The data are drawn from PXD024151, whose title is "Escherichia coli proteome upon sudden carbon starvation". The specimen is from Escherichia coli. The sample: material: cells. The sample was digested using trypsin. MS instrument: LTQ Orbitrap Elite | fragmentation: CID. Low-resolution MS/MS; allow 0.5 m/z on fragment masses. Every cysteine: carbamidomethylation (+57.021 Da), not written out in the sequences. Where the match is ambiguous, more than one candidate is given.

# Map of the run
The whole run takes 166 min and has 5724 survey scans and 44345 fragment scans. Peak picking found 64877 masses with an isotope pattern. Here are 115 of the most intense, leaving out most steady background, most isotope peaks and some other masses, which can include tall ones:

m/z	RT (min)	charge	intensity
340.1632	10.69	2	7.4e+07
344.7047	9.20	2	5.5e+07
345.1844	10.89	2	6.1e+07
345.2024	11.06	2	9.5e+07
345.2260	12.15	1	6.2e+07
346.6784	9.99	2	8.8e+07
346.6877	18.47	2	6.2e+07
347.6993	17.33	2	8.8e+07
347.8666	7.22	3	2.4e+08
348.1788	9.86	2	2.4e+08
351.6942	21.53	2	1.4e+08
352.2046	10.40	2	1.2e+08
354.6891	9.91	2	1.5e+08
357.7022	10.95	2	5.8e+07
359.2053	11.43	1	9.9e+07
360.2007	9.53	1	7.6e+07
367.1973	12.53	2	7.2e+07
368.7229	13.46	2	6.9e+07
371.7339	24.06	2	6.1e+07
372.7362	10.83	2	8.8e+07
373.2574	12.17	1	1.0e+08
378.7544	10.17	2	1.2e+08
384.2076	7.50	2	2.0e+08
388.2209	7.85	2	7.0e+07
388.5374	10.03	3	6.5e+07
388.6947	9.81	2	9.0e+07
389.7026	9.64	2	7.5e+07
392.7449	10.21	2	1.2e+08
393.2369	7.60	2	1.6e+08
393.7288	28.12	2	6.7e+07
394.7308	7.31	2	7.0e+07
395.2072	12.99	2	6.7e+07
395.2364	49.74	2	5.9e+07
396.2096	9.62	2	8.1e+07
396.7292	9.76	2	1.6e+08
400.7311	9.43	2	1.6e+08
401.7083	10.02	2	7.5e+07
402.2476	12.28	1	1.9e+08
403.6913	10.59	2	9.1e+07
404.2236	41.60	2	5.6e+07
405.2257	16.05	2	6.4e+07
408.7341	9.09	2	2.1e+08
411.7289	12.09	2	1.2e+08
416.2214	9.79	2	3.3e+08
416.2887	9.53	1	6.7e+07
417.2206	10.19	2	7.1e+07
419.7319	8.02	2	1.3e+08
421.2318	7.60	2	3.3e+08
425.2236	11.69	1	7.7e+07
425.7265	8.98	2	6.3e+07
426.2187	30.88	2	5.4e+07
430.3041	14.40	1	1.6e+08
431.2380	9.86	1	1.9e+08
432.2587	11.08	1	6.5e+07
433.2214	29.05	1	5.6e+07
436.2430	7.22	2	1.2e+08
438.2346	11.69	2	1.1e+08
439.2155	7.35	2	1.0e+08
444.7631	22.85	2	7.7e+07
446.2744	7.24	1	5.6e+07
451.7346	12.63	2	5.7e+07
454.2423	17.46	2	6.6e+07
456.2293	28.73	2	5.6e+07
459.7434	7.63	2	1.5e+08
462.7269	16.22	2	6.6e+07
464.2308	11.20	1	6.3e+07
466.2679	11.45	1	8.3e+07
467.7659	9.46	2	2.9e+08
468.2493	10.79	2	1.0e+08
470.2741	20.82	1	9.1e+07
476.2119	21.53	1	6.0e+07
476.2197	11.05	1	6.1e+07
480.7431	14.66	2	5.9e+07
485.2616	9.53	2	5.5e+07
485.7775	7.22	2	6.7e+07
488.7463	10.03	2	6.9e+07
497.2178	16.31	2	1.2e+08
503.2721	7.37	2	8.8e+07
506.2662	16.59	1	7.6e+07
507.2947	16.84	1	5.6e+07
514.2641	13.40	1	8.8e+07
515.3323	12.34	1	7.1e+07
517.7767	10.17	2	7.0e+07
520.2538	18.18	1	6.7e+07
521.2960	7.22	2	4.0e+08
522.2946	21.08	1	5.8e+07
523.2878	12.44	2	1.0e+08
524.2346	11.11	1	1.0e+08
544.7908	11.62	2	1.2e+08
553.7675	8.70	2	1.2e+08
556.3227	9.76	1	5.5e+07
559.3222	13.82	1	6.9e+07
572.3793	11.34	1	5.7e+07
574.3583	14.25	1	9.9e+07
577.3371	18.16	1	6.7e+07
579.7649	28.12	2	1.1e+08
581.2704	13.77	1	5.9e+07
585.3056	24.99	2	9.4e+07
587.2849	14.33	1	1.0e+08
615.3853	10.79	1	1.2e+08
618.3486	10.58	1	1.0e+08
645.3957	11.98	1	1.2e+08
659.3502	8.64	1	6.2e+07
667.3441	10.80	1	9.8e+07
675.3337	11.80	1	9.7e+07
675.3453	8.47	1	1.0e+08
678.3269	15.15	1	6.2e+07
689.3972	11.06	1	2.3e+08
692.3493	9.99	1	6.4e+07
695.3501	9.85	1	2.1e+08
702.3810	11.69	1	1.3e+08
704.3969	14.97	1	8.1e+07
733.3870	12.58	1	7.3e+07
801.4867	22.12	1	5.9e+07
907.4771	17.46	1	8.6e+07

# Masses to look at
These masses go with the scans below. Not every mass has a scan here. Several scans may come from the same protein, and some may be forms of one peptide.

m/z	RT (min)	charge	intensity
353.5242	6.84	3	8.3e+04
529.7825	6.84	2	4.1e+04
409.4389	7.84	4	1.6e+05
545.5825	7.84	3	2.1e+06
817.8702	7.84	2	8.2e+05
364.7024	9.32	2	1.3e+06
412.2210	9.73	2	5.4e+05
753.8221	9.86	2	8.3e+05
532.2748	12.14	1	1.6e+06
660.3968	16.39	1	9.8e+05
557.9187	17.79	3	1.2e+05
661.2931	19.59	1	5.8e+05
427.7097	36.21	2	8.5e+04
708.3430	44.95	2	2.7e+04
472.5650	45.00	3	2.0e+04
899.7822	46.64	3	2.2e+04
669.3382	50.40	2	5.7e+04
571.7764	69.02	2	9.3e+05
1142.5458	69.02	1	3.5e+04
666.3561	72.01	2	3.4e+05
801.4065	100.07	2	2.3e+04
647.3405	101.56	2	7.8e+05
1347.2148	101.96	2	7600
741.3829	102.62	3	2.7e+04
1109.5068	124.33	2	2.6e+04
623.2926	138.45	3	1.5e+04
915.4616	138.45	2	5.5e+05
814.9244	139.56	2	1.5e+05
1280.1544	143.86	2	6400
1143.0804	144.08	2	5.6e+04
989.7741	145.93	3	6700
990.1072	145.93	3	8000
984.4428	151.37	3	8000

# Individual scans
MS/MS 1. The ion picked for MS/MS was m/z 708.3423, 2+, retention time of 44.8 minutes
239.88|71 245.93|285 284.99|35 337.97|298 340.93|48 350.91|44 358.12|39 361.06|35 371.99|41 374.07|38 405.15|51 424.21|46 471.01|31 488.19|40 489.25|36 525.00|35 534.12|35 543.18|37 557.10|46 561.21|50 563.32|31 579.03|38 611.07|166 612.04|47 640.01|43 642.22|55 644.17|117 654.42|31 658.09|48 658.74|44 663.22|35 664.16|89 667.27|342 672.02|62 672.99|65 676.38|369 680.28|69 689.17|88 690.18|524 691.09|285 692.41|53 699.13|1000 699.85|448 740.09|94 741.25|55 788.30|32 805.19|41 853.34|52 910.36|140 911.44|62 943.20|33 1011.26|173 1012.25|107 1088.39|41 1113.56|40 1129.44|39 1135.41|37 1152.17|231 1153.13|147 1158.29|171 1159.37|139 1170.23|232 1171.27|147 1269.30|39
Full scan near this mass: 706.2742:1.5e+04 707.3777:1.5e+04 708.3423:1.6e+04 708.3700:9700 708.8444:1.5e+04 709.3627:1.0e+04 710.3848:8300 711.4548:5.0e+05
Fragment assignments:
245.93 → y_2 +VK
361.06 → y_3 +D
611.07 → y_5 +SY
740.09 → y_6 +E
853.34 → y_7 +L
910.36 → y_8 +G
1011.26 → y_9 +T
1158.29 → y_10 +M[+15.9949]
644.17 → y_11²⁺ +K
805.19 → b_7
1170.23 → b_10 +SYD
239.88 → b_2-H2O
658.09 → b_6-H2O
1152.17 → b_10-H2O
699.13 → precursor-H2O²⁺
612.04 → y_5 iso1
741.25 → y_6 iso1
911.44 → y_8 iso1
1012.25 → y_9 iso1
1153.13 → b_10-H2O iso1
1159.37 → y_10 iso1
1171.27 → b_10 iso1
Leading candidate: EKM[+15.9949]TGLESYDVK [0.99]

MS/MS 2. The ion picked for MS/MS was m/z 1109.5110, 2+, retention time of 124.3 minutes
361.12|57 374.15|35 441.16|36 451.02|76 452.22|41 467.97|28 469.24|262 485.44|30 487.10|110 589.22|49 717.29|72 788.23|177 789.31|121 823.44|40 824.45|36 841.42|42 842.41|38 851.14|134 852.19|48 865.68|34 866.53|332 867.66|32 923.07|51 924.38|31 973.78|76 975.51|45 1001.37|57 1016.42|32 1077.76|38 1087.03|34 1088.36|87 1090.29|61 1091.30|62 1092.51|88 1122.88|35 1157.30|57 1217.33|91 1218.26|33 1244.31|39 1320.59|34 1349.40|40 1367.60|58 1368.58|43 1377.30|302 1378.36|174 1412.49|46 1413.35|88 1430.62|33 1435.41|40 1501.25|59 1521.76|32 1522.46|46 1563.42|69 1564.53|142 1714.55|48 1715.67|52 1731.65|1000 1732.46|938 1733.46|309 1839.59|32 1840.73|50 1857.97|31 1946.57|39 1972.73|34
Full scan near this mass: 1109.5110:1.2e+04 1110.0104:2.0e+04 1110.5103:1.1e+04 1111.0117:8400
Fragment assignments:
361.12 → y_3 +DAR
589.22 → y_5 +EV
717.29 → y_6 +Q
788.23 → y_7 +A
1088.36 → y_9 +NW
1217.33 → y_10 +E
1377.30 → y_11 +C
1563.42 → y_12 +W
1731.65 → y_14 +PA
866.53 → y_14²⁺
923.07 → y_15²⁺ +L
374.15 → b_4
487.10 → b_5 +L
841.42 → b_8 +PAW
1001.37 → b_9 +C
1244.31 → b_11 +EN
1430.62 → b_12 +W
1972.73 → b_17
1714.55 → y_14-NH3
469.24 → b_5-H2O
823.44 → b_8-H2O
1412.49 → b_12-H2O
1413.35 → b_12-NH3
1839.59 → b_16-H2O
1840.73 → b_16-NH3
1218.26 → y_10 iso1
1378.36 → y_11 iso1
1715.67 → y_14-NH3 iso1
1732.46 → y_14 iso1
Leading candidate: GSQTLPAWCENWAQEVDAR [0.99]

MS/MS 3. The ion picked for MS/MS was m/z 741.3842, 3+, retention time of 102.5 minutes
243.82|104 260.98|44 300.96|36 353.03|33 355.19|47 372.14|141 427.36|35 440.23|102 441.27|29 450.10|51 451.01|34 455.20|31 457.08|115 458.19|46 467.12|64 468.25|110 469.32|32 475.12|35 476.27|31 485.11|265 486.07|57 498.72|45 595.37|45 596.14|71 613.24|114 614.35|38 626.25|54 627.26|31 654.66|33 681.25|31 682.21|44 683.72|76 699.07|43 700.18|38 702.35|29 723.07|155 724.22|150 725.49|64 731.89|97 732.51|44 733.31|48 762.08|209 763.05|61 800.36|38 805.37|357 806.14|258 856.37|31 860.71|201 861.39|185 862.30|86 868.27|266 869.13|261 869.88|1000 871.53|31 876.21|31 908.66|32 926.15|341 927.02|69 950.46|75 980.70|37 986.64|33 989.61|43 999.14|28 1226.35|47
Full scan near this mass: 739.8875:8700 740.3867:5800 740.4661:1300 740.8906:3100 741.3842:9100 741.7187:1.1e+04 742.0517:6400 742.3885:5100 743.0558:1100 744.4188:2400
Fragment assignments:
868.27 → y_8
626.25 → y_12²⁺
683.72 → y_13²⁺ +D
733.31 → y_14²⁺ +V
762.08 → y_15²⁺ +G
805.37 → y_16²⁺ +S
869.88 → y_17²⁺ +Q
926.15 → y_18²⁺ +I
243.82 → b_3 +AGD
372.14 → b_4 +Q
485.11 → b_5 +I
613.24 → b_6 +Q
856.37 → b_9 +SGV
467.12 → b_5-H2O
468.25 → b_5-NH3
596.14 → b_6-NH3
682.21 → b_7-H2O
457.08 → a_5
860.71 → y_17-H2O²⁺ or y_17-NH3²⁺
469.32 → b_5-NH3 iso1
486.07 → b_5 iso1
614.35 → b_6 iso1
Leading candidate: AGDQIQSGVDAAIKPGN[-17.0265]TLPMR [0.30]; or something else [0.70]

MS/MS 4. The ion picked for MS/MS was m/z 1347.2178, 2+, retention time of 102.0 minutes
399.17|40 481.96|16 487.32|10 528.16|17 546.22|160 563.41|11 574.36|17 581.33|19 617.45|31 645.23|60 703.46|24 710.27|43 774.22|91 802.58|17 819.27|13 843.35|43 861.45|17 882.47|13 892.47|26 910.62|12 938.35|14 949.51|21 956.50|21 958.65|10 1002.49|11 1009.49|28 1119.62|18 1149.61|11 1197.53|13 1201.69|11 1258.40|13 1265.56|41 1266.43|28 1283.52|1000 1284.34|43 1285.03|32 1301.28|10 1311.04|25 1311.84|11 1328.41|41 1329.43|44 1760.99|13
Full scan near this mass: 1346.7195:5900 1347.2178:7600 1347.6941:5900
Fragment assignments: no assignments
Leading candidate: no peptide assigned

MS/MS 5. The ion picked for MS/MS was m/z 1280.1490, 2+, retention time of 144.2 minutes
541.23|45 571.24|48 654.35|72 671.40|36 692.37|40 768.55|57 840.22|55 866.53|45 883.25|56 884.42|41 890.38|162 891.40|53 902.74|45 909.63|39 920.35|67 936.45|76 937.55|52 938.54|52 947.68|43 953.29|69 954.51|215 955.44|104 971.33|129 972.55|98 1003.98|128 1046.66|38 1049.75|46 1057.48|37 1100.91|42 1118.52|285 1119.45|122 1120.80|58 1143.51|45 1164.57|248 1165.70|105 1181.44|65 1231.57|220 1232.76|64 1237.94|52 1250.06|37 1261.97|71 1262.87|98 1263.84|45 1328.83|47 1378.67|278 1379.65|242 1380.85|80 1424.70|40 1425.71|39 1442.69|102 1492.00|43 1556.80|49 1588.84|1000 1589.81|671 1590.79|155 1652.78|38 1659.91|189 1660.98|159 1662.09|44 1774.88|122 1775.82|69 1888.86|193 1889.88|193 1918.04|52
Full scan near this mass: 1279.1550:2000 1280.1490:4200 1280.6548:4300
Fragment assignments:
890.38 → y_8
1118.52 → y_10 +DI
1231.57 → y_11 +L
1378.67 → y_12 +F
1588.84 → y_14 +PI
1659.91 → y_15 +A
1774.88 → y_16 +D
1888.86 → y_17 +N
671.40 → b_6
971.33 → b_9 +NDA
1181.44 → b_11 +PI
1556.80 → b_14 +FLD
541.23 → b_5-NH3
654.35 → b_6-NH3
883.25 → b_8-NH3
953.29 → b_9-H2O
954.51 → b_9-NH3
1164.57 → b_11-NH3
1424.70 → b_13-NH3
1652.78 → b_15-NH3
884.42 → b_8-NH3 iso1
891.40 → y_8 iso1
955.44 → b_9-NH3 iso1
1119.45 → y_10 iso1
1165.70 → b_11-NH3 iso1
1232.76 → y_11 iso1
1379.65 → y_12 iso1
1425.71 → b_13-NH3 iso1
1589.81 → y_14 iso1
1660.98 → y_15 iso1
1775.82 → y_16 iso1
1889.88 → y_17 iso1
Leading candidate: TDINNLNDAPIFLDIDDEVVSVK [0.90]

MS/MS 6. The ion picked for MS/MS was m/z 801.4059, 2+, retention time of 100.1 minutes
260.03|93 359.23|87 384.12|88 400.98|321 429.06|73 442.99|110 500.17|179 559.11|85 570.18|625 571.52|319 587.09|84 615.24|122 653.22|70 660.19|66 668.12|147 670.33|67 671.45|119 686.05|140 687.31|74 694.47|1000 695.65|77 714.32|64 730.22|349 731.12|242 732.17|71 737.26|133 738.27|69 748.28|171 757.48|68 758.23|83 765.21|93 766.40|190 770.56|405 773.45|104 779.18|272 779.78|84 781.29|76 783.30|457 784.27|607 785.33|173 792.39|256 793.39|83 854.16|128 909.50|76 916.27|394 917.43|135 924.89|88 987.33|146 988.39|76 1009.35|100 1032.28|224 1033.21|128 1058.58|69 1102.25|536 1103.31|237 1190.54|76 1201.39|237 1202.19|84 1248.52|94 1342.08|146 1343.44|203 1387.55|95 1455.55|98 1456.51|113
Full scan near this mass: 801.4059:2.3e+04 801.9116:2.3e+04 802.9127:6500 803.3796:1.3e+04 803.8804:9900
Fragment assignments:
260.03 → y_2 +IK
359.23 → y_3 +V
570.18 → y_5 +PN
730.22 → y_6 +C
916.27 → y_8 +DA
987.33 → y_9 +A
1102.25 → y_10 +D
1201.39 → y_11 +V
1387.55 → y_12 +W
694.47 → y_12²⁺
400.98 → b_3 +TIW
500.17 → b_4 +V
615.24 → b_5 +D
686.05 → b_6 +A
1032.28 → b_9 +DAC
1455.55 → b_13
784.27 → y_7-NH3
668.12 → b_6-H2O
854.16 → b_8-H2O
587.09 → a_5
792.39 → precursor-H2O²⁺
785.33 → y_7-NH3 iso1
917.43 → y_8 iso1
988.39 → y_9 iso1
1033.21 → b_9 iso1
1103.31 → y_10 iso1
1202.19 → y_11 iso1
Leading candidate: TIWVDADACPNVIK [0.99]

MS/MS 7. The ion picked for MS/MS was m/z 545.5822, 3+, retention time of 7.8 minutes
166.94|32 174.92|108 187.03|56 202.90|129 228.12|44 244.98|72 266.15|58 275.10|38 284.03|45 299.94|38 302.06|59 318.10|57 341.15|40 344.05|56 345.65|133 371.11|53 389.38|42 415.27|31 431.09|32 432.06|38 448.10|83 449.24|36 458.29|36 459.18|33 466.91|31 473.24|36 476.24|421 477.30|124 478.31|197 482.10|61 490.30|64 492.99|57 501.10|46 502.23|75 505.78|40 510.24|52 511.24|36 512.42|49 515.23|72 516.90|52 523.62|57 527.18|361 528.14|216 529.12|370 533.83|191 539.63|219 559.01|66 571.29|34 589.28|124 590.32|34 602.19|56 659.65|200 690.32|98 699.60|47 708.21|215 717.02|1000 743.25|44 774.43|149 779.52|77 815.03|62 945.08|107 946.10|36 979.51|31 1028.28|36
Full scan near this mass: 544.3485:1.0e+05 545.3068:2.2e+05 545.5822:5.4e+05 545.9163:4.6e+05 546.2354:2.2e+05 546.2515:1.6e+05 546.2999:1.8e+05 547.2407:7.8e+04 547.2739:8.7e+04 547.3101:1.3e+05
Fragment assignments:
275.10 → y_2 +KK
476.24 → y_4 +SN
589.28 → y_5 +I
690.32 → y_6 +T
345.65 → y_6²⁺
979.51 → y_9 +SSD
490.30 → y_9²⁺
602.19 → y_11²⁺ +SH
659.65 → y_12²⁺ +N
717.02 → y_13²⁺ +D
478.31 → y_13³⁺
774.43 → y_14²⁺ +D
202.90 → b_2 +SD
318.10 → b_3 +D
432.06 → b_4 +N
743.25 → b_7 +SHS
473.24 → b_9²⁺ +SD
523.62 → b_10²⁺ +T
371.11 → y_3-H2O
501.10 → b_5-H2O
1028.28 → b_10-H2O
174.92 → a_2
708.21 → y_13-NH3²⁺ or y_13-H2O²⁺
539.63 → precursor-H2O³⁺
477.30 → y_4 iso1
590.32 → y_5 iso1
Leading candidate: SDDNSHSSDTISNKK [0.99]

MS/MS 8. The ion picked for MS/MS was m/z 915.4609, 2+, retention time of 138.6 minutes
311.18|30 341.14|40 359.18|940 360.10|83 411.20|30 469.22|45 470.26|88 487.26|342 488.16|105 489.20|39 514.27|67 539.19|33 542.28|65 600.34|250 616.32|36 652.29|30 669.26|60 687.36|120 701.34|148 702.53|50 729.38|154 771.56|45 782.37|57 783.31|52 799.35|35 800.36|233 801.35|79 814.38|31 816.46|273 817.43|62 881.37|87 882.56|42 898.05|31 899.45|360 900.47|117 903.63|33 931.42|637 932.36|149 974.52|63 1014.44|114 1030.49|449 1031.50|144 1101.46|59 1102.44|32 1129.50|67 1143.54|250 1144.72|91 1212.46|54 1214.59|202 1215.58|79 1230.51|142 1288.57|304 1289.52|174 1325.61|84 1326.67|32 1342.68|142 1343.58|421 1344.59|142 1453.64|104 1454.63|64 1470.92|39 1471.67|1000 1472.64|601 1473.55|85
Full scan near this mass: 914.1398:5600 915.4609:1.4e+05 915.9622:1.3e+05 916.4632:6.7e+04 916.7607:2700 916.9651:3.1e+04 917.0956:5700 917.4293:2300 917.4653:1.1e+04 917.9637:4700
Fragment assignments:
359.18 → y_3 +PSR
487.26 → y_4 +Q
600.34 → y_5 +L
729.38 → y_6 +E
816.46 → y_7 +S
931.42 → y_8 +D
1030.49 → y_9 +V
1143.54 → y_10 +L
1214.59 → y_11 +A
1342.68 → y_12 +Q
488.16 → b_5
616.32 → b_6 +Q
687.36 → b_7 +A
800.36 → b_8 +L
899.45 → b_9 +V
1014.44 → b_10 +D
1101.46 → b_11 +S
1230.51 → b_12 +E
1343.58 → b_13 +L
1471.67 → b_14 +Q
341.14 → y_3-H2O
469.22 → y_4-H2O
799.35 → y_7-NH3
669.26 → b_7-H2O
782.37 → b_8-H2O
881.37 → b_9-H2O
1212.46 → b_12-H2O
1453.64 → b_14-H2O
470.26 → b_5-H2O or y_4-NH3
1325.61 → b_13-H2O or y_12-NH3
360.10 → y_3 iso1
489.20 → b_5 iso1
801.35 → b_8 iso1
817.43 → y_7 iso1
900.47 → b_9 iso1
932.36 → y_8 iso1
1031.50 → y_9 iso1
1102.44 → b_11 iso1
1144.72 → y_10 iso1
1215.58 → y_11 iso1
1344.59 → b_13 iso1
1472.64 → b_14 iso1
Leading candidate: GADLMQALVDSELQPSR [0.99]

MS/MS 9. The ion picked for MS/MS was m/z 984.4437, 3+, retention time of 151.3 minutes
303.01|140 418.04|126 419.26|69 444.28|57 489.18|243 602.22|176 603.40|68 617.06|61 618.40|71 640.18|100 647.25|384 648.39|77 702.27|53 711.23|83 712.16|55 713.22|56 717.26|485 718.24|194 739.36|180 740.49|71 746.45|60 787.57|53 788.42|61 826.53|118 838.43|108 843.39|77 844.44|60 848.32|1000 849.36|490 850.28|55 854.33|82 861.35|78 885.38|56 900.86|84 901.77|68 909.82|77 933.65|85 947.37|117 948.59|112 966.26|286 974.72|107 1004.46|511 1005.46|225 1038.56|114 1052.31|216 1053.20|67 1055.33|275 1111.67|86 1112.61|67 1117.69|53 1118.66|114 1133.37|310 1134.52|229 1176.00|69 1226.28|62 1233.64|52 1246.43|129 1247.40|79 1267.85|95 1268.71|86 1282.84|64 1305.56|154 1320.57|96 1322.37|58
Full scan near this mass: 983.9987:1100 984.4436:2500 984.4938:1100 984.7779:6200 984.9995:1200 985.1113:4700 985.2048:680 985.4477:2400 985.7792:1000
Fragment assignments:
303.01 → y_2 +QR
418.04 → y_3 +D
489.18 → y_4 +A
602.22 → y_5 +I
717.26 → y_6 +D
848.32 → y_7 +M
947.37 → y_8 +V
1004.46 → y_9 +G
1133.37 → y_10 +E
1246.43 → y_11 +L
1055.33 → y_18²⁺
1111.67 → y_19²⁺ +I
617.06 → b_6
843.39 → b_8 +LI
909.82 → b_16²⁺
974.72 → b_17²⁺ +E
1052.31 → b_19²⁺ +GV
1267.85 → b_23²⁺
713.22 → b_7-NH3
900.86 → b_16-H2O²⁺
603.40 → y_5 iso1
718.24 → y_6 iso1
849.36 → y_7 iso1
1005.46 → y_9 iso1
1134.52 → y_10 iso1
1247.40 → y_11 iso1
Leading candidate: DSGQNDLIDEDTRDMLEGVMDIADQR [0.99]

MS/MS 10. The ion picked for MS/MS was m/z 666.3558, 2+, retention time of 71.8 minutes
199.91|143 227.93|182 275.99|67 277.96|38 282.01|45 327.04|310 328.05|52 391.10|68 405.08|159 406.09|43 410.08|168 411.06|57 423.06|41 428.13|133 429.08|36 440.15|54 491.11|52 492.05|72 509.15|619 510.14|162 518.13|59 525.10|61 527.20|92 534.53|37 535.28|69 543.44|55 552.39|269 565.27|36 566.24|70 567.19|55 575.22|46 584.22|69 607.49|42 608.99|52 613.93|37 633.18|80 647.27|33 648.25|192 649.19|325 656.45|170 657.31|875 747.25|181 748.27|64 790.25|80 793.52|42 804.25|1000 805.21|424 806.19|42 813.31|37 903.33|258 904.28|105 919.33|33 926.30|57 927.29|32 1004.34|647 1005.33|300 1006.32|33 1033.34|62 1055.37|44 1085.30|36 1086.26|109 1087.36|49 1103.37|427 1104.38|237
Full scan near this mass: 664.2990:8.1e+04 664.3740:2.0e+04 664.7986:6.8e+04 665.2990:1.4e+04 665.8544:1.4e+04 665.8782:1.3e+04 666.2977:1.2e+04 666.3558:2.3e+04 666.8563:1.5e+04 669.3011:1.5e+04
Fragment assignments:
275.99 → y_2 +TR
405.08 → y_3 +E
518.13 → y_4 +I
633.18 → y_5 +D
747.25 → y_6 +N
804.25 → y_7 +G
903.33 → y_8 +V
1004.34 → y_9 +T
1103.37 → y_10 +V
552.39 → y_10²⁺
227.93 → b_2 +NI
327.04 → b_3 +V
428.13 → b_4 +T
527.20 → b_5 +V
584.22 → b_6 +G
813.31 → b_8 +ND
926.30 → b_9 +I
1055.37 → b_10 +E
410.08 → b_4-H2O
509.15 → b_5-H2O
566.24 → b_6-H2O
199.91 → a_2
406.09 → y_3 iso1
429.08 → b_4 iso1
748.27 → y_6 iso1
805.21 → y_7 iso1
904.28 → y_8 iso1
927.29 → b_9 iso1
1005.33 → y_9 iso1
1104.38 → y_10 iso1
Leading candidate: NIVTVGNDIETR with an M+1 precursor [0.90]; or QAVNENTALLMK [0.05]

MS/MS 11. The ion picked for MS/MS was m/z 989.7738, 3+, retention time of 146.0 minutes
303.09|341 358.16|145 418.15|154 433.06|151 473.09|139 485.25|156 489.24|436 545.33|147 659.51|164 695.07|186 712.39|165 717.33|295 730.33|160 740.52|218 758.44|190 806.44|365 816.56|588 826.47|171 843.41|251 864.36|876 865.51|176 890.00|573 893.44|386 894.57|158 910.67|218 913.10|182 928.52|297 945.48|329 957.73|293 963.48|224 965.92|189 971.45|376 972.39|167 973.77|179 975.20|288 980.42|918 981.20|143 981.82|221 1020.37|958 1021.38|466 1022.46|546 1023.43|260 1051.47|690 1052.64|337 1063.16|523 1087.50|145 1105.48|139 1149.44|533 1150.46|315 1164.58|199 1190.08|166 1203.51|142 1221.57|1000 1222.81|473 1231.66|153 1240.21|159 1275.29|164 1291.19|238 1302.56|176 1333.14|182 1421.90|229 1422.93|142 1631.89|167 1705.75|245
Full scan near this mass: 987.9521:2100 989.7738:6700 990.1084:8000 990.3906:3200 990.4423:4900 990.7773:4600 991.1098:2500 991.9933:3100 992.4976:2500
Relative to scan 9, this peptide measures about 15.99 Da heavier. Recurring here: that scan's b_8, y_2, y_3, y_4 and y_6. Shifted by that mass, divided by the ion's charge: scan 9's y_7 to 864.36, y_8 to 963.48, y_9 to 1020.37, y_10 to 1149.44, y_18²⁺ to 1063.16.
Fragment assignments:
303.09 → y_2 +QR
418.15 → y_3 +D
489.24 → y_4 +A
717.33 → y_6 +DI
864.36 → y_7 +M[+15.9949]
963.48 → y_8 +V
1020.37 → y_9 +G
1149.44 → y_10 +E
1063.16 → y_18²⁺
843.41 → b_8
1087.50 → b_10 +DE
1705.75 → b_15
1240.21 → b_22²⁺
1333.14 → b_24²⁺ +AD
730.33 → b_7 or b_13²⁺
865.51 → y_7 iso1
1021.38 → y_9 iso1
1150.46 → y_10 iso1
Leading candidate: DSGQNDLIDEDTRDMLEGVM[+15.9949]DIADQR [0.90]

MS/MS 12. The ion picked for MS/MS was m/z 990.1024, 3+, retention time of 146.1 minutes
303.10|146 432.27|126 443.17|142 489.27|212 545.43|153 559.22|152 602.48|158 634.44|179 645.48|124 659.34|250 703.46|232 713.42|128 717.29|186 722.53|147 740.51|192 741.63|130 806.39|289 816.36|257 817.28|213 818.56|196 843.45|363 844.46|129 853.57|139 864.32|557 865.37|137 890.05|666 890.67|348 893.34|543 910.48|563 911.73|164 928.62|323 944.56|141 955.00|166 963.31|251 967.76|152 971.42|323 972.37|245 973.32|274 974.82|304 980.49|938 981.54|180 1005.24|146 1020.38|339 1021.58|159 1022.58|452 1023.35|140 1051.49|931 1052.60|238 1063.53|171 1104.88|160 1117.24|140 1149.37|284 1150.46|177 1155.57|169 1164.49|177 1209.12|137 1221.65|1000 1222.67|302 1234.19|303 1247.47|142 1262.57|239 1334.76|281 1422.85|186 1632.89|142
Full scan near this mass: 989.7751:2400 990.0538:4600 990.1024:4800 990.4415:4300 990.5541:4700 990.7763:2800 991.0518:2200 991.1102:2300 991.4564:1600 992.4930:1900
Fragment assignments:
303.10 → y_2 +QR
489.27 → y_4 +AD
602.48 → y_5 +I
717.29 → y_6 +D
864.32 → y_7 +M[+15.9949]
963.31 → y_8 +V
1020.38 → y_9 +G
1149.37 → y_10 +E
1262.57 → y_11 +L
1063.53 → y_18²⁺
1234.19 → y_21²⁺ +DLI
843.45 → b_8
910.48 → b_16²⁺
974.82 → b_17²⁺ +E
844.46 → b_8 iso1
865.37 → y_7 iso1
1150.46 → y_10 iso1
Leading candidate: DSGQNDLIDEDTR[+0.9840]DMLEGVM[+15.9949]DIADQR [0.35]; or something else [0.65]

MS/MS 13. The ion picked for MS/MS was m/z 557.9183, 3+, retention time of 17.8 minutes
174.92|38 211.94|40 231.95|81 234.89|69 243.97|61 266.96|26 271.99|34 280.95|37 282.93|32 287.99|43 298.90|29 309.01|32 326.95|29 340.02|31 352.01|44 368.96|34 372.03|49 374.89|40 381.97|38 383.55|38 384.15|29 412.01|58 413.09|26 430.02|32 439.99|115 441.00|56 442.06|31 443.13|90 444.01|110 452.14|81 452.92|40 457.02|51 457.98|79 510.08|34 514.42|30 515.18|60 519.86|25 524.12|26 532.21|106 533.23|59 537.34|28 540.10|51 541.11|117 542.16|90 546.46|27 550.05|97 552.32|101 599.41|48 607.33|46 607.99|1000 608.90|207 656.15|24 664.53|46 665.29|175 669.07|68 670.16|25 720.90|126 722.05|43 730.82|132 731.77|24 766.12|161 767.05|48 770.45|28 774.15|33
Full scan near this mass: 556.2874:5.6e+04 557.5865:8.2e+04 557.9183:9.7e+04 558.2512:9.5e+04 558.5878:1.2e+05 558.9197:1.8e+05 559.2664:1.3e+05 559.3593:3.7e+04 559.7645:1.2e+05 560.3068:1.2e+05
Fragment assignments: no assignments
Leading candidate: no reliable match

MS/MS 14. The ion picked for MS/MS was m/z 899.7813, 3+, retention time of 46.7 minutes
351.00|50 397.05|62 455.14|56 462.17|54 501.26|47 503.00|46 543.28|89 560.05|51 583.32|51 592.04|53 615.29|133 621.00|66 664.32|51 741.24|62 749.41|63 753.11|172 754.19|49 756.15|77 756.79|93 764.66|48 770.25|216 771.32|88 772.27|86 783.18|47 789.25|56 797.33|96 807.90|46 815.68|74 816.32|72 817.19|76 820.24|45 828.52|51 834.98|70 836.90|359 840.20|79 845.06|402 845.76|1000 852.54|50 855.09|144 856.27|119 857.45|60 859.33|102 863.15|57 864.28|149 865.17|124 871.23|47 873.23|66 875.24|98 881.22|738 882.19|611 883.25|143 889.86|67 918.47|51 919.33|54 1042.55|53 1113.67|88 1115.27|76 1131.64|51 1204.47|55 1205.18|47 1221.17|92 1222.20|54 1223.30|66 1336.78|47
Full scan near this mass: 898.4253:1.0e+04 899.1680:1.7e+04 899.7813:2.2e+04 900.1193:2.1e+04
Fragment assignments: no assignments
Leading candidate: unknown

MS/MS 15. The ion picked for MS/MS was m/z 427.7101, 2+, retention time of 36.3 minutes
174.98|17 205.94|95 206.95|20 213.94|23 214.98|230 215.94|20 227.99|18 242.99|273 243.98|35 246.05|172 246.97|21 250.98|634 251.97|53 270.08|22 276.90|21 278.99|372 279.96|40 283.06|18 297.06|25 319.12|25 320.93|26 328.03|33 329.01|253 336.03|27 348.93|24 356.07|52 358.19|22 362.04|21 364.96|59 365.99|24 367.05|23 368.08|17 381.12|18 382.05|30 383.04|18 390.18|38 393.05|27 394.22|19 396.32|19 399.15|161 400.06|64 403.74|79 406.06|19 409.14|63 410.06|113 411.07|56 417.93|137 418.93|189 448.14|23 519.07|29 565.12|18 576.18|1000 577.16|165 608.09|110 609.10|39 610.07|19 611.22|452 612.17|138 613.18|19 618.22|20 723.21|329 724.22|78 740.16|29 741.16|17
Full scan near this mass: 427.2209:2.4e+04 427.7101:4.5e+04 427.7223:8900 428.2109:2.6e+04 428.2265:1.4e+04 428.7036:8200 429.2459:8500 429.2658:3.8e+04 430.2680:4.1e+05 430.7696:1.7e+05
Fragment assignments:
319.12 → y_3 +TAK
390.18 → y_4 +A
576.18 → y_6 +GE
723.21 → y_7 +F
278.99 → b_2 +MF
336.03 → b_3 +G
250.98 → a_2
418.93 → precursor-H2O²⁺
577.16 → y_6 iso1
724.22 → y_7 iso1
Leading candidate: MFGEATAK [0.95]

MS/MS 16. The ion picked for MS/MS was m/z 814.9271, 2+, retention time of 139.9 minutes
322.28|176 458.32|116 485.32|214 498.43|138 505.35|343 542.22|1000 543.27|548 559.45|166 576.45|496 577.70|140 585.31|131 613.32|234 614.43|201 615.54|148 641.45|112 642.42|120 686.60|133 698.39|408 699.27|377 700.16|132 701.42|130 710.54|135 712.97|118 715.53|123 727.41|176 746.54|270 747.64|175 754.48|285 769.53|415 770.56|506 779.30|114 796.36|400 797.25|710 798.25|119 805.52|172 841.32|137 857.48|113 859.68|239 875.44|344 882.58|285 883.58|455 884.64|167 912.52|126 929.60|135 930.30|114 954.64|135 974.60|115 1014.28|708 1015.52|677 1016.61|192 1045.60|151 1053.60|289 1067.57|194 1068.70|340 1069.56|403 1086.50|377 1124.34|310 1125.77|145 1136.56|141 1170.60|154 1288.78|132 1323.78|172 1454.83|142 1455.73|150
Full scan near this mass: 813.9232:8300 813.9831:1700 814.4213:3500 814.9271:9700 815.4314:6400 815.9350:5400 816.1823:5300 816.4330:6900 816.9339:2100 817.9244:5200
Fragment assignments:
505.35 → y_4
576.45 → y_5 +A
746.54 → y_7 +AV
875.44 → y_8 +E
974.60 → y_9 +V
1045.60 → y_10 +A
754.48 → b_8
883.58 → b_9 +E
954.64 → b_10 +A
1053.60 → b_11 +V
1323.78 → b_14 +AQA
1454.83 → b_15 +M
857.48 → y_8-H2O
485.32 → a_5
884.64 → b_9 iso1
1455.73 → b_15 iso1
Leading candidate: ALQAEAAVEAVAQAMR [0.99]

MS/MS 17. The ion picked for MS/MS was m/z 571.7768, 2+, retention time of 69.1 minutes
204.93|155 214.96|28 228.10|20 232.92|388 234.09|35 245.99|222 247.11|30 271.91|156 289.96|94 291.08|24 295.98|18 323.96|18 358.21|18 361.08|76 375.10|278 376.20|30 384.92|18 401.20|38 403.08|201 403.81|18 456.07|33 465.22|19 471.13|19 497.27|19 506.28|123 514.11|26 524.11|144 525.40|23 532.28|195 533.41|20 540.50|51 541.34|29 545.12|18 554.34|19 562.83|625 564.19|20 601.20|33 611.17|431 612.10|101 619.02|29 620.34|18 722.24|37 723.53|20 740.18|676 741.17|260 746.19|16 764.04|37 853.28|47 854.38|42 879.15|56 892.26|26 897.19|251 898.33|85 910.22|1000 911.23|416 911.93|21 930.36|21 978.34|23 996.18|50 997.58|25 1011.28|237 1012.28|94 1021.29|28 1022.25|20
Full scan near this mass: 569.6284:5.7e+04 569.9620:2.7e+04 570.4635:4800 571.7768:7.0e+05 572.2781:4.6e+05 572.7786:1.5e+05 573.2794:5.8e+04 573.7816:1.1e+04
Against scan 1, this peptide measures about 273.13 Da lighter. The peaks in common include scan 1's y_2, y_3, y_5, y_6, y_7, y_8 and y_9. Shifted by that mass: scan 1's b_7 to 532.28 (b_5 here), b_10 to 897.19 (b_8 here).
Fragment assignments:
245.99 → y_2 +VK
361.08 → y_3 +D
524.11 → y_4 +Y
611.17 → y_5 +S
740.18 → y_6 +E
853.28 → y_7 +L
910.22 → y_8 +G
1011.28 → y_9 +T
506.28 → y_9²⁺
232.92 → b_2 +MT
289.96 → b_3 +G
403.08 → b_4 +L
532.28 → b_5 +E
619.02 → b_6 +S
897.19 → b_8 +YD
996.18 → b_9 +V
722.24 → y_6-H2O
892.26 → y_8-H2O
214.96 → b_2-H2O
271.91 → b_3-H2O
514.11 → b_5-H2O
601.20 → b_6-H2O
879.15 → b_8-H2O
978.34 → b_9-H2O
204.93 → a_2
375.10 → a_4
562.83 → precursor-H2O²⁺
533.41 → b_5 iso1
612.10 → y_5 iso1
741.17 → y_6 iso1
898.33 → b_8 iso1
911.23 → y_8 iso1
1012.28 → y_9 iso1
Leading candidate: MTGLESYDVK [0.99]

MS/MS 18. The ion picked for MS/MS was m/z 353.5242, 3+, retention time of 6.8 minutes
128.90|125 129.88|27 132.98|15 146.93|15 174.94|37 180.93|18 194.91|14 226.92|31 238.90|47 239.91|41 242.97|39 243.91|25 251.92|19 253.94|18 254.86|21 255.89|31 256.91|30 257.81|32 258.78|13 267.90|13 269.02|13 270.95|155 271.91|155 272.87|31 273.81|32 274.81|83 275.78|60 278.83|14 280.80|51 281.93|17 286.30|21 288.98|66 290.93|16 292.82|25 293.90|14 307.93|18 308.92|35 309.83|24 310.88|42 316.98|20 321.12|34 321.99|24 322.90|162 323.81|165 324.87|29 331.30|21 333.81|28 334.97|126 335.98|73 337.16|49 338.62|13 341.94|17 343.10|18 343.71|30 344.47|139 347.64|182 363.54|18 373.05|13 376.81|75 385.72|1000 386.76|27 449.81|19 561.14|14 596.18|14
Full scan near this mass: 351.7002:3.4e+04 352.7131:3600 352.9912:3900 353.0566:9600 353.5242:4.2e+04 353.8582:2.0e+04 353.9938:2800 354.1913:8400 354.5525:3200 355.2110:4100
Fragment assignments:
174.94 → y_1 +R
242.97 → y_4²⁺ +PGR
385.72 → y_7²⁺ +PTS
288.98 → b_2 +CK
270.95 → b_2-H2O
271.91 → b_2-NH3
347.64 → precursor-H2O³⁺
Leading candidate: CKPTSPGRR [0.99]

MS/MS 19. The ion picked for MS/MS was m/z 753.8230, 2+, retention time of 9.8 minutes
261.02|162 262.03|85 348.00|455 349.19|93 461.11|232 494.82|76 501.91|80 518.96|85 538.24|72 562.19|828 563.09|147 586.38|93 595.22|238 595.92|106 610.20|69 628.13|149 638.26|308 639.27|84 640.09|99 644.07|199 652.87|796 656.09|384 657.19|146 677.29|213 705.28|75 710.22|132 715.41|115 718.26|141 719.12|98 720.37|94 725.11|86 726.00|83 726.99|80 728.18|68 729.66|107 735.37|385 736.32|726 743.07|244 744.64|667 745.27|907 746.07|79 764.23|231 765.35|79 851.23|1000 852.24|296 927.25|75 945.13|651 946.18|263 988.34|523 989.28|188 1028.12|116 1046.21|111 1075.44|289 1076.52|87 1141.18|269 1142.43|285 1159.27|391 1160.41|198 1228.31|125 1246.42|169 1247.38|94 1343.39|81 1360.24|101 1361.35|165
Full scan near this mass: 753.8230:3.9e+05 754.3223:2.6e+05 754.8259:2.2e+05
Compared with scan 7, the neutral mass is about 128.09 Da lighter. Shared peaks include that scan's b_7. Moved by the same mass, divided by the ion's charge: that scan's y_4 to 348.00 (y_3 here), y_5 to 461.11 (y_4 here), y_6 to 562.19 (y_5 here), y_9 to 851.23 (y_8 here), y_11²⁺ to 538.24 (y_10²⁺ here).
Fragment assignments:
261.02 → y_2 +NK
348.00 → y_3 +S
461.11 → y_4 +I
562.19 → y_5 +T
677.29 → y_6 +D
764.23 → y_7 +S
851.23 → y_8 +S
988.34 → y_9 +H
494.82 → y_9²⁺
1075.44 → y_10 +S
538.24 → y_10²⁺
595.22 → y_11²⁺ +N
652.87 → y_12²⁺ +D
710.22 → y_13²⁺ +D
518.96 → b_5
656.09 → b_6 +H
743.07 → b_7 +S
945.13 → b_9 +SD
1046.21 → b_10 +T
1159.27 → b_11 +I
1246.42 → b_12 +S
1360.24 → b_13 +N
501.91 → b_5-NH3
725.11 → b_7-H2O
927.25 → b_9-H2O
1028.12 → b_10-H2O
1228.31 → b_12-H2O
1343.39 → b_13-NH3
628.13 → a_6
744.64 → precursor-H2O²⁺
563.09 → y_5 iso1
657.19 → b_6 iso1
765.35 → y_7 iso1
852.24 → y_8 iso1
946.18 → b_9 iso1
989.28 → y_9 iso1
1076.52 → y_10 iso1
1160.41 → b_11 iso1
1247.38 → b_12 iso1
Leading candidate: SDDNSHSSDTISNK [0.99]

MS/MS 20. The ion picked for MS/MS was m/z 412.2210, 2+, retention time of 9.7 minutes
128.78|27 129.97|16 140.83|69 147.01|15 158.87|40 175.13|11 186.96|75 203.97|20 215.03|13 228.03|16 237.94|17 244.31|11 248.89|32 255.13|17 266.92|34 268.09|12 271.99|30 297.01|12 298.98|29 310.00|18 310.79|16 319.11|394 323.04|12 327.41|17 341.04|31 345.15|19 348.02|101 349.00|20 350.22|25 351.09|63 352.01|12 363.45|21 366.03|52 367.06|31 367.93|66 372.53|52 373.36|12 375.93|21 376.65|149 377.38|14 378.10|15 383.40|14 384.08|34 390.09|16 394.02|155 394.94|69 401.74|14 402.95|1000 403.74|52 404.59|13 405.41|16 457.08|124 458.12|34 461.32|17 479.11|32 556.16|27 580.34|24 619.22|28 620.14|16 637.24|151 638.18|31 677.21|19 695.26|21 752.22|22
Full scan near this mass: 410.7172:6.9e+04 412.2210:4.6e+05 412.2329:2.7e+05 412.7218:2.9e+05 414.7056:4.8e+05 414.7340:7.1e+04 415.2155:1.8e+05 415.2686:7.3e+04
Fragment assignments:
203.97 → y_2 +GK
351.09 → y_3 +F
479.11 → y_4 +K
580.34 → y_5 +T
637.24 → y_6 +G
319.11 → y_6²⁺
752.22 → y_7 +D
376.65 → y_7²⁺
619.22 → y_6-H2O
158.87 → a_2
402.95 → precursor-H2O²⁺
352.01 → y_3 iso1
638.18 → y_6 iso1
Leading candidate: ADGTKFGK [0.99]

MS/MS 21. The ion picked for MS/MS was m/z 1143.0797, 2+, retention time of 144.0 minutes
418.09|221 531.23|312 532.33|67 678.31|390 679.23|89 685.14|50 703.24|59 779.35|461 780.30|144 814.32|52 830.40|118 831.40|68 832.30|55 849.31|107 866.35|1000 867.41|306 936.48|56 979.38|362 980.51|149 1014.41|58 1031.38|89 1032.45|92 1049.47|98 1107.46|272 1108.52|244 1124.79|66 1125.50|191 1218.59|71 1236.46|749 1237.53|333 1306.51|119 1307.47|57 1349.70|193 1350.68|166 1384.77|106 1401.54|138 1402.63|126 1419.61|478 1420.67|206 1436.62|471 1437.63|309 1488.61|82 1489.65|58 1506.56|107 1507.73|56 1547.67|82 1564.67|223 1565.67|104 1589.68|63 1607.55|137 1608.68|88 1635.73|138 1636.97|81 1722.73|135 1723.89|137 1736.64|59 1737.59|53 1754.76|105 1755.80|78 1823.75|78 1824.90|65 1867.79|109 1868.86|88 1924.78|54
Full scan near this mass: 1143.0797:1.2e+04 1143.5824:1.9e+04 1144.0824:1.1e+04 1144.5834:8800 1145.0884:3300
Fragment assignments:
418.09 → y_3 +NER
531.23 → y_4 +L
678.31 → y_5 +F
779.35 → y_6 +T
866.35 → y_7 +S
979.38 → y_8 +L
1107.46 → y_9 +Q
1236.46 → y_10 +E
1349.70 → y_11 +I
1436.62 → y_12 +S
1564.67 → y_13 +Q
1635.73 → y_14 +A
1722.73 → y_15 +S
1823.75 → y_16 +T
1924.78 → y_17 +T
849.31 → b_8
936.48 → b_9 +S
1049.47 → b_10 +I
1306.51 → b_12 +EQ
1419.61 → b_13 +L
1506.56 → b_14 +S
1607.55 → b_15 +T
1754.76 → b_16 +F
1867.79 → b_17 +L
1218.59 → y_10-H2O
1547.67 → y_13-NH3
703.24 → b_7-H2O
1031.38 → b_10-H2O
1032.45 → b_10-NH3
1401.54 → b_13-H2O
1488.61 → b_14-H2O
1589.68 → b_15-H2O
1736.64 → b_16-H2O
532.33 → y_4 iso1
679.23 → y_5 iso1
780.30 → y_6 iso1
867.41 → y_7 iso1
980.51 → y_8 iso1
1237.53 → y_10 iso1
1307.47 → b_12 iso1
1350.68 → y_11 iso1
1420.67 → b_13 iso1
1437.63 → y_12 iso1
1507.73 → b_14 iso1
1565.67 → y_13 iso1
1608.68 → b_15 iso1
1723.89 → y_15 iso1
1737.59 → b_16-H2O iso1
1755.80 → b_16 iso1
1824.90 → y_16 iso1
1868.86 → b_17 iso1
Leading candidate: FNVTTSAQSIEQLSTFLNER [0.99]

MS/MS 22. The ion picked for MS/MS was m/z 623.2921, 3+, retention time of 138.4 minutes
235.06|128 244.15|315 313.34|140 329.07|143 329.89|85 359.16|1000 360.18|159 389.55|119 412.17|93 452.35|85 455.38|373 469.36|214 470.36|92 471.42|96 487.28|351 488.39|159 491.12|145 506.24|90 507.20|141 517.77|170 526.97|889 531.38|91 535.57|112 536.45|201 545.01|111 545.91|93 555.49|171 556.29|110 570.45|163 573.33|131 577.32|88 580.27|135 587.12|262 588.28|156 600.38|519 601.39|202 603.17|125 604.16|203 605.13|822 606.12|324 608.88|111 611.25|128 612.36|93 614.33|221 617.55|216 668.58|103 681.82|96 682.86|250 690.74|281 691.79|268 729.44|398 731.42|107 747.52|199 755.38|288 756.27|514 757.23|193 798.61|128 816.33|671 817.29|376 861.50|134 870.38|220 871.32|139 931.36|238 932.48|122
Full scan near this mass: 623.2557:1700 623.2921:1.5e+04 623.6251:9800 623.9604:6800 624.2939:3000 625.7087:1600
Compared with scan 8, this peptide measures about 37.95 Da heavier. Shared peaks include that scan's y_3, y_4, y_5, y_6 and y_7.
Fragment assignments:
359.16 → y_3 +PSR
487.28 → y_4 +Q
600.38 → y_5 +L
729.44 → y_6 +E
816.33 → y_7 +S
756.27 → y_13²⁺
870.38 → y_15²⁺ +DL
244.15 → b_3 +GAD
526.97 → b_10²⁺
570.45 → b_11²⁺ +S
755.38 → b_14²⁺ +ELQ
360.18 → y_3 iso1
601.39 → y_5 iso1
817.29 → y_7 iso1
Leading candidate: GADLMQALVDSELQPSR with a calcium ion in place of two protons (+37.947 Da) (unlocalised) [0.90]

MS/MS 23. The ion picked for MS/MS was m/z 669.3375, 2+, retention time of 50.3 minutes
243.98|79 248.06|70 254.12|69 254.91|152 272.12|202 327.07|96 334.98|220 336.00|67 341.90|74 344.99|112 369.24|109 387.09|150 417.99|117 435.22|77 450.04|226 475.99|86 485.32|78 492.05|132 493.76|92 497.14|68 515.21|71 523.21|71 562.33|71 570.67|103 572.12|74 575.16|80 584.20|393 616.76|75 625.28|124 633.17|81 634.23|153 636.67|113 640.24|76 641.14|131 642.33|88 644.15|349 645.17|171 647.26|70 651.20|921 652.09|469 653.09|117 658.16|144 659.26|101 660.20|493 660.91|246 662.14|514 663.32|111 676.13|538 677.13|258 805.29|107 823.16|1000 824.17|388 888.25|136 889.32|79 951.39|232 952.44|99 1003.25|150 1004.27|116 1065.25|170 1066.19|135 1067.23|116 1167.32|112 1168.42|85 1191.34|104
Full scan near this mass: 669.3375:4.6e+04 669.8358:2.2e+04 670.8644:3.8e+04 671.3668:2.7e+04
Fragment assignments:
248.06 → y_2 +TK
334.98 → y_3 +S
450.04 → y_4 +D
676.13 → y_6 +PE
823.16 → y_7 +F
951.39 → y_8 +K
475.99 → y_8²⁺
1167.32 → y_10 +TD
584.20 → y_10²⁺
272.12 → b_3 +GLT
387.09 → b_4 +D
515.21 → b_5 +K
662.14 → b_6 +F
888.25 → b_8 +PE
1003.25 → b_9 +D
1191.34 → b_11 +ST
658.16 → y_6-H2O
254.12 → b_3-H2O
497.14 → b_5-H2O
644.15 → b_6-H2O
243.98 → a_3
660.20 → precursor-H2O²⁺
663.32 → b_6 iso1
677.13 → y_6 iso1
824.17 → y_7 iso1
889.32 → b_8 iso1
952.44 → y_8 iso1
1004.27 → b_9 iso1
1168.42 → y_10 iso1
Leading candidate: GLTDKFPEDSTK [0.99]

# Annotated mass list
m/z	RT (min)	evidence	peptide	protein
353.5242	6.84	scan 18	CKPTSPGRR	rplB
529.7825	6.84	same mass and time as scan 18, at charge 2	CKPTSPGRR	rplB
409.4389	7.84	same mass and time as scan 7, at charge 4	SDDNSHSSDTISNKK	corC
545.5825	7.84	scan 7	SDDNSHSSDTISNKK	corC
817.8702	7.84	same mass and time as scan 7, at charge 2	SDDNSHSSDTISNKK	corC
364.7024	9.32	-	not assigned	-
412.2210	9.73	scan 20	ADGTKFGK	tyrS
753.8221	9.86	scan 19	SDDNSHSSDTISNK	corC
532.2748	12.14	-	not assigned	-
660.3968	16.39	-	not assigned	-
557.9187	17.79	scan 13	not assigned	-
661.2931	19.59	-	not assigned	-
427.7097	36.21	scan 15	MFGEATAK	hsdR
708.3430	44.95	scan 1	EKM[+15.9949]TGLESYDVK	gnsB (or a close relative)
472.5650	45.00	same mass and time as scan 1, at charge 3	EKM[+15.9949]TGLESYDVK	gnsB (or a close relative)
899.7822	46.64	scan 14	not assigned	-
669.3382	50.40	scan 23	GLTDKFPEDSTK	hsdR
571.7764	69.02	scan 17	MTGLESYDVK	gnsB (or a close relative)
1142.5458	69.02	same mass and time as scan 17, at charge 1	MTGLESYDVK	gnsB (or a close relative)
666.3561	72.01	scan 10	NIVTVGNDIETR with an M+1 precursor	pmbA
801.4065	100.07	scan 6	TIWVDADACPNVIK	yaiI
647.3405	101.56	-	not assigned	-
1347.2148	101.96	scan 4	not assigned	-
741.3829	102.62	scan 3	AGDQIQSGVDAAIKPGN[-17.0265]TLPMR (only a guess)	rplB, if the peptide is right
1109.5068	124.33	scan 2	GSQTLPAWCENWAQEVDAR	selA
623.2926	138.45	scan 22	GADLMQALVDSELQPSR plus a calcium ion in place of two protons (+37.947 Da), site not determined	tyrS
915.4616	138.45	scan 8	GADLMQALVDSELQPSR	tyrS
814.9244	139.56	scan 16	ALQAEAAVEAVAQAMR	selA
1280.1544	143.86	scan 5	TDINNLNDAPIFLDIDDEVVSVK	hsdR
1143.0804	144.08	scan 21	FNVTTSAQSIEQLSTFLNER	glpA
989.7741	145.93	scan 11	DSGQNDLIDEDTRDMLEGVM[+15.9949]DIADQR	corC
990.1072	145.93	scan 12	DSGQNDLIDEDTR[+0.9840]DMLEGVM[+15.9949]DIADQR (only a guess)	corC, if the peptide is right
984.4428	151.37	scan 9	DSGQNDLIDEDTRDMLEGVMDIADQR	corC

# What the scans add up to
- Scans 1 and 17: 2 peptides of Protein GnsB (gnsB, P77695). These scans cover residues 42-53 of its 57 residues. Each could also come from a close relative.
- Scans 2 and 16: 2 peptides of L-seryl-tRNA(Sec) selenium transferase (selA, P0A822). These scans cover residues 53-71 and 98-113 of its 463 residues.
- Scans 5, 15 and 23: 3 peptides of Type I restriction enzyme EcoKI endonuclease subunit (hsdR, P08956). These scans cover residues 41-48, 532-543 and 973-995 of its 1170 residues.
- Scans 7, 9, 11 and 19: 3 peptides of Magnesium and cobalt efflux protein CorC (corC, P0AE80). These scans cover residues 2-16 and 43-68 of its 292 residues. Scan 12 may belong here too.
- Scans 8, 20 and 22: 2 peptides of Tyrosine--tRNA ligase (tyrS, P0AGK0). These scans cover residues 231-238 and 356-372 of its 424 residues.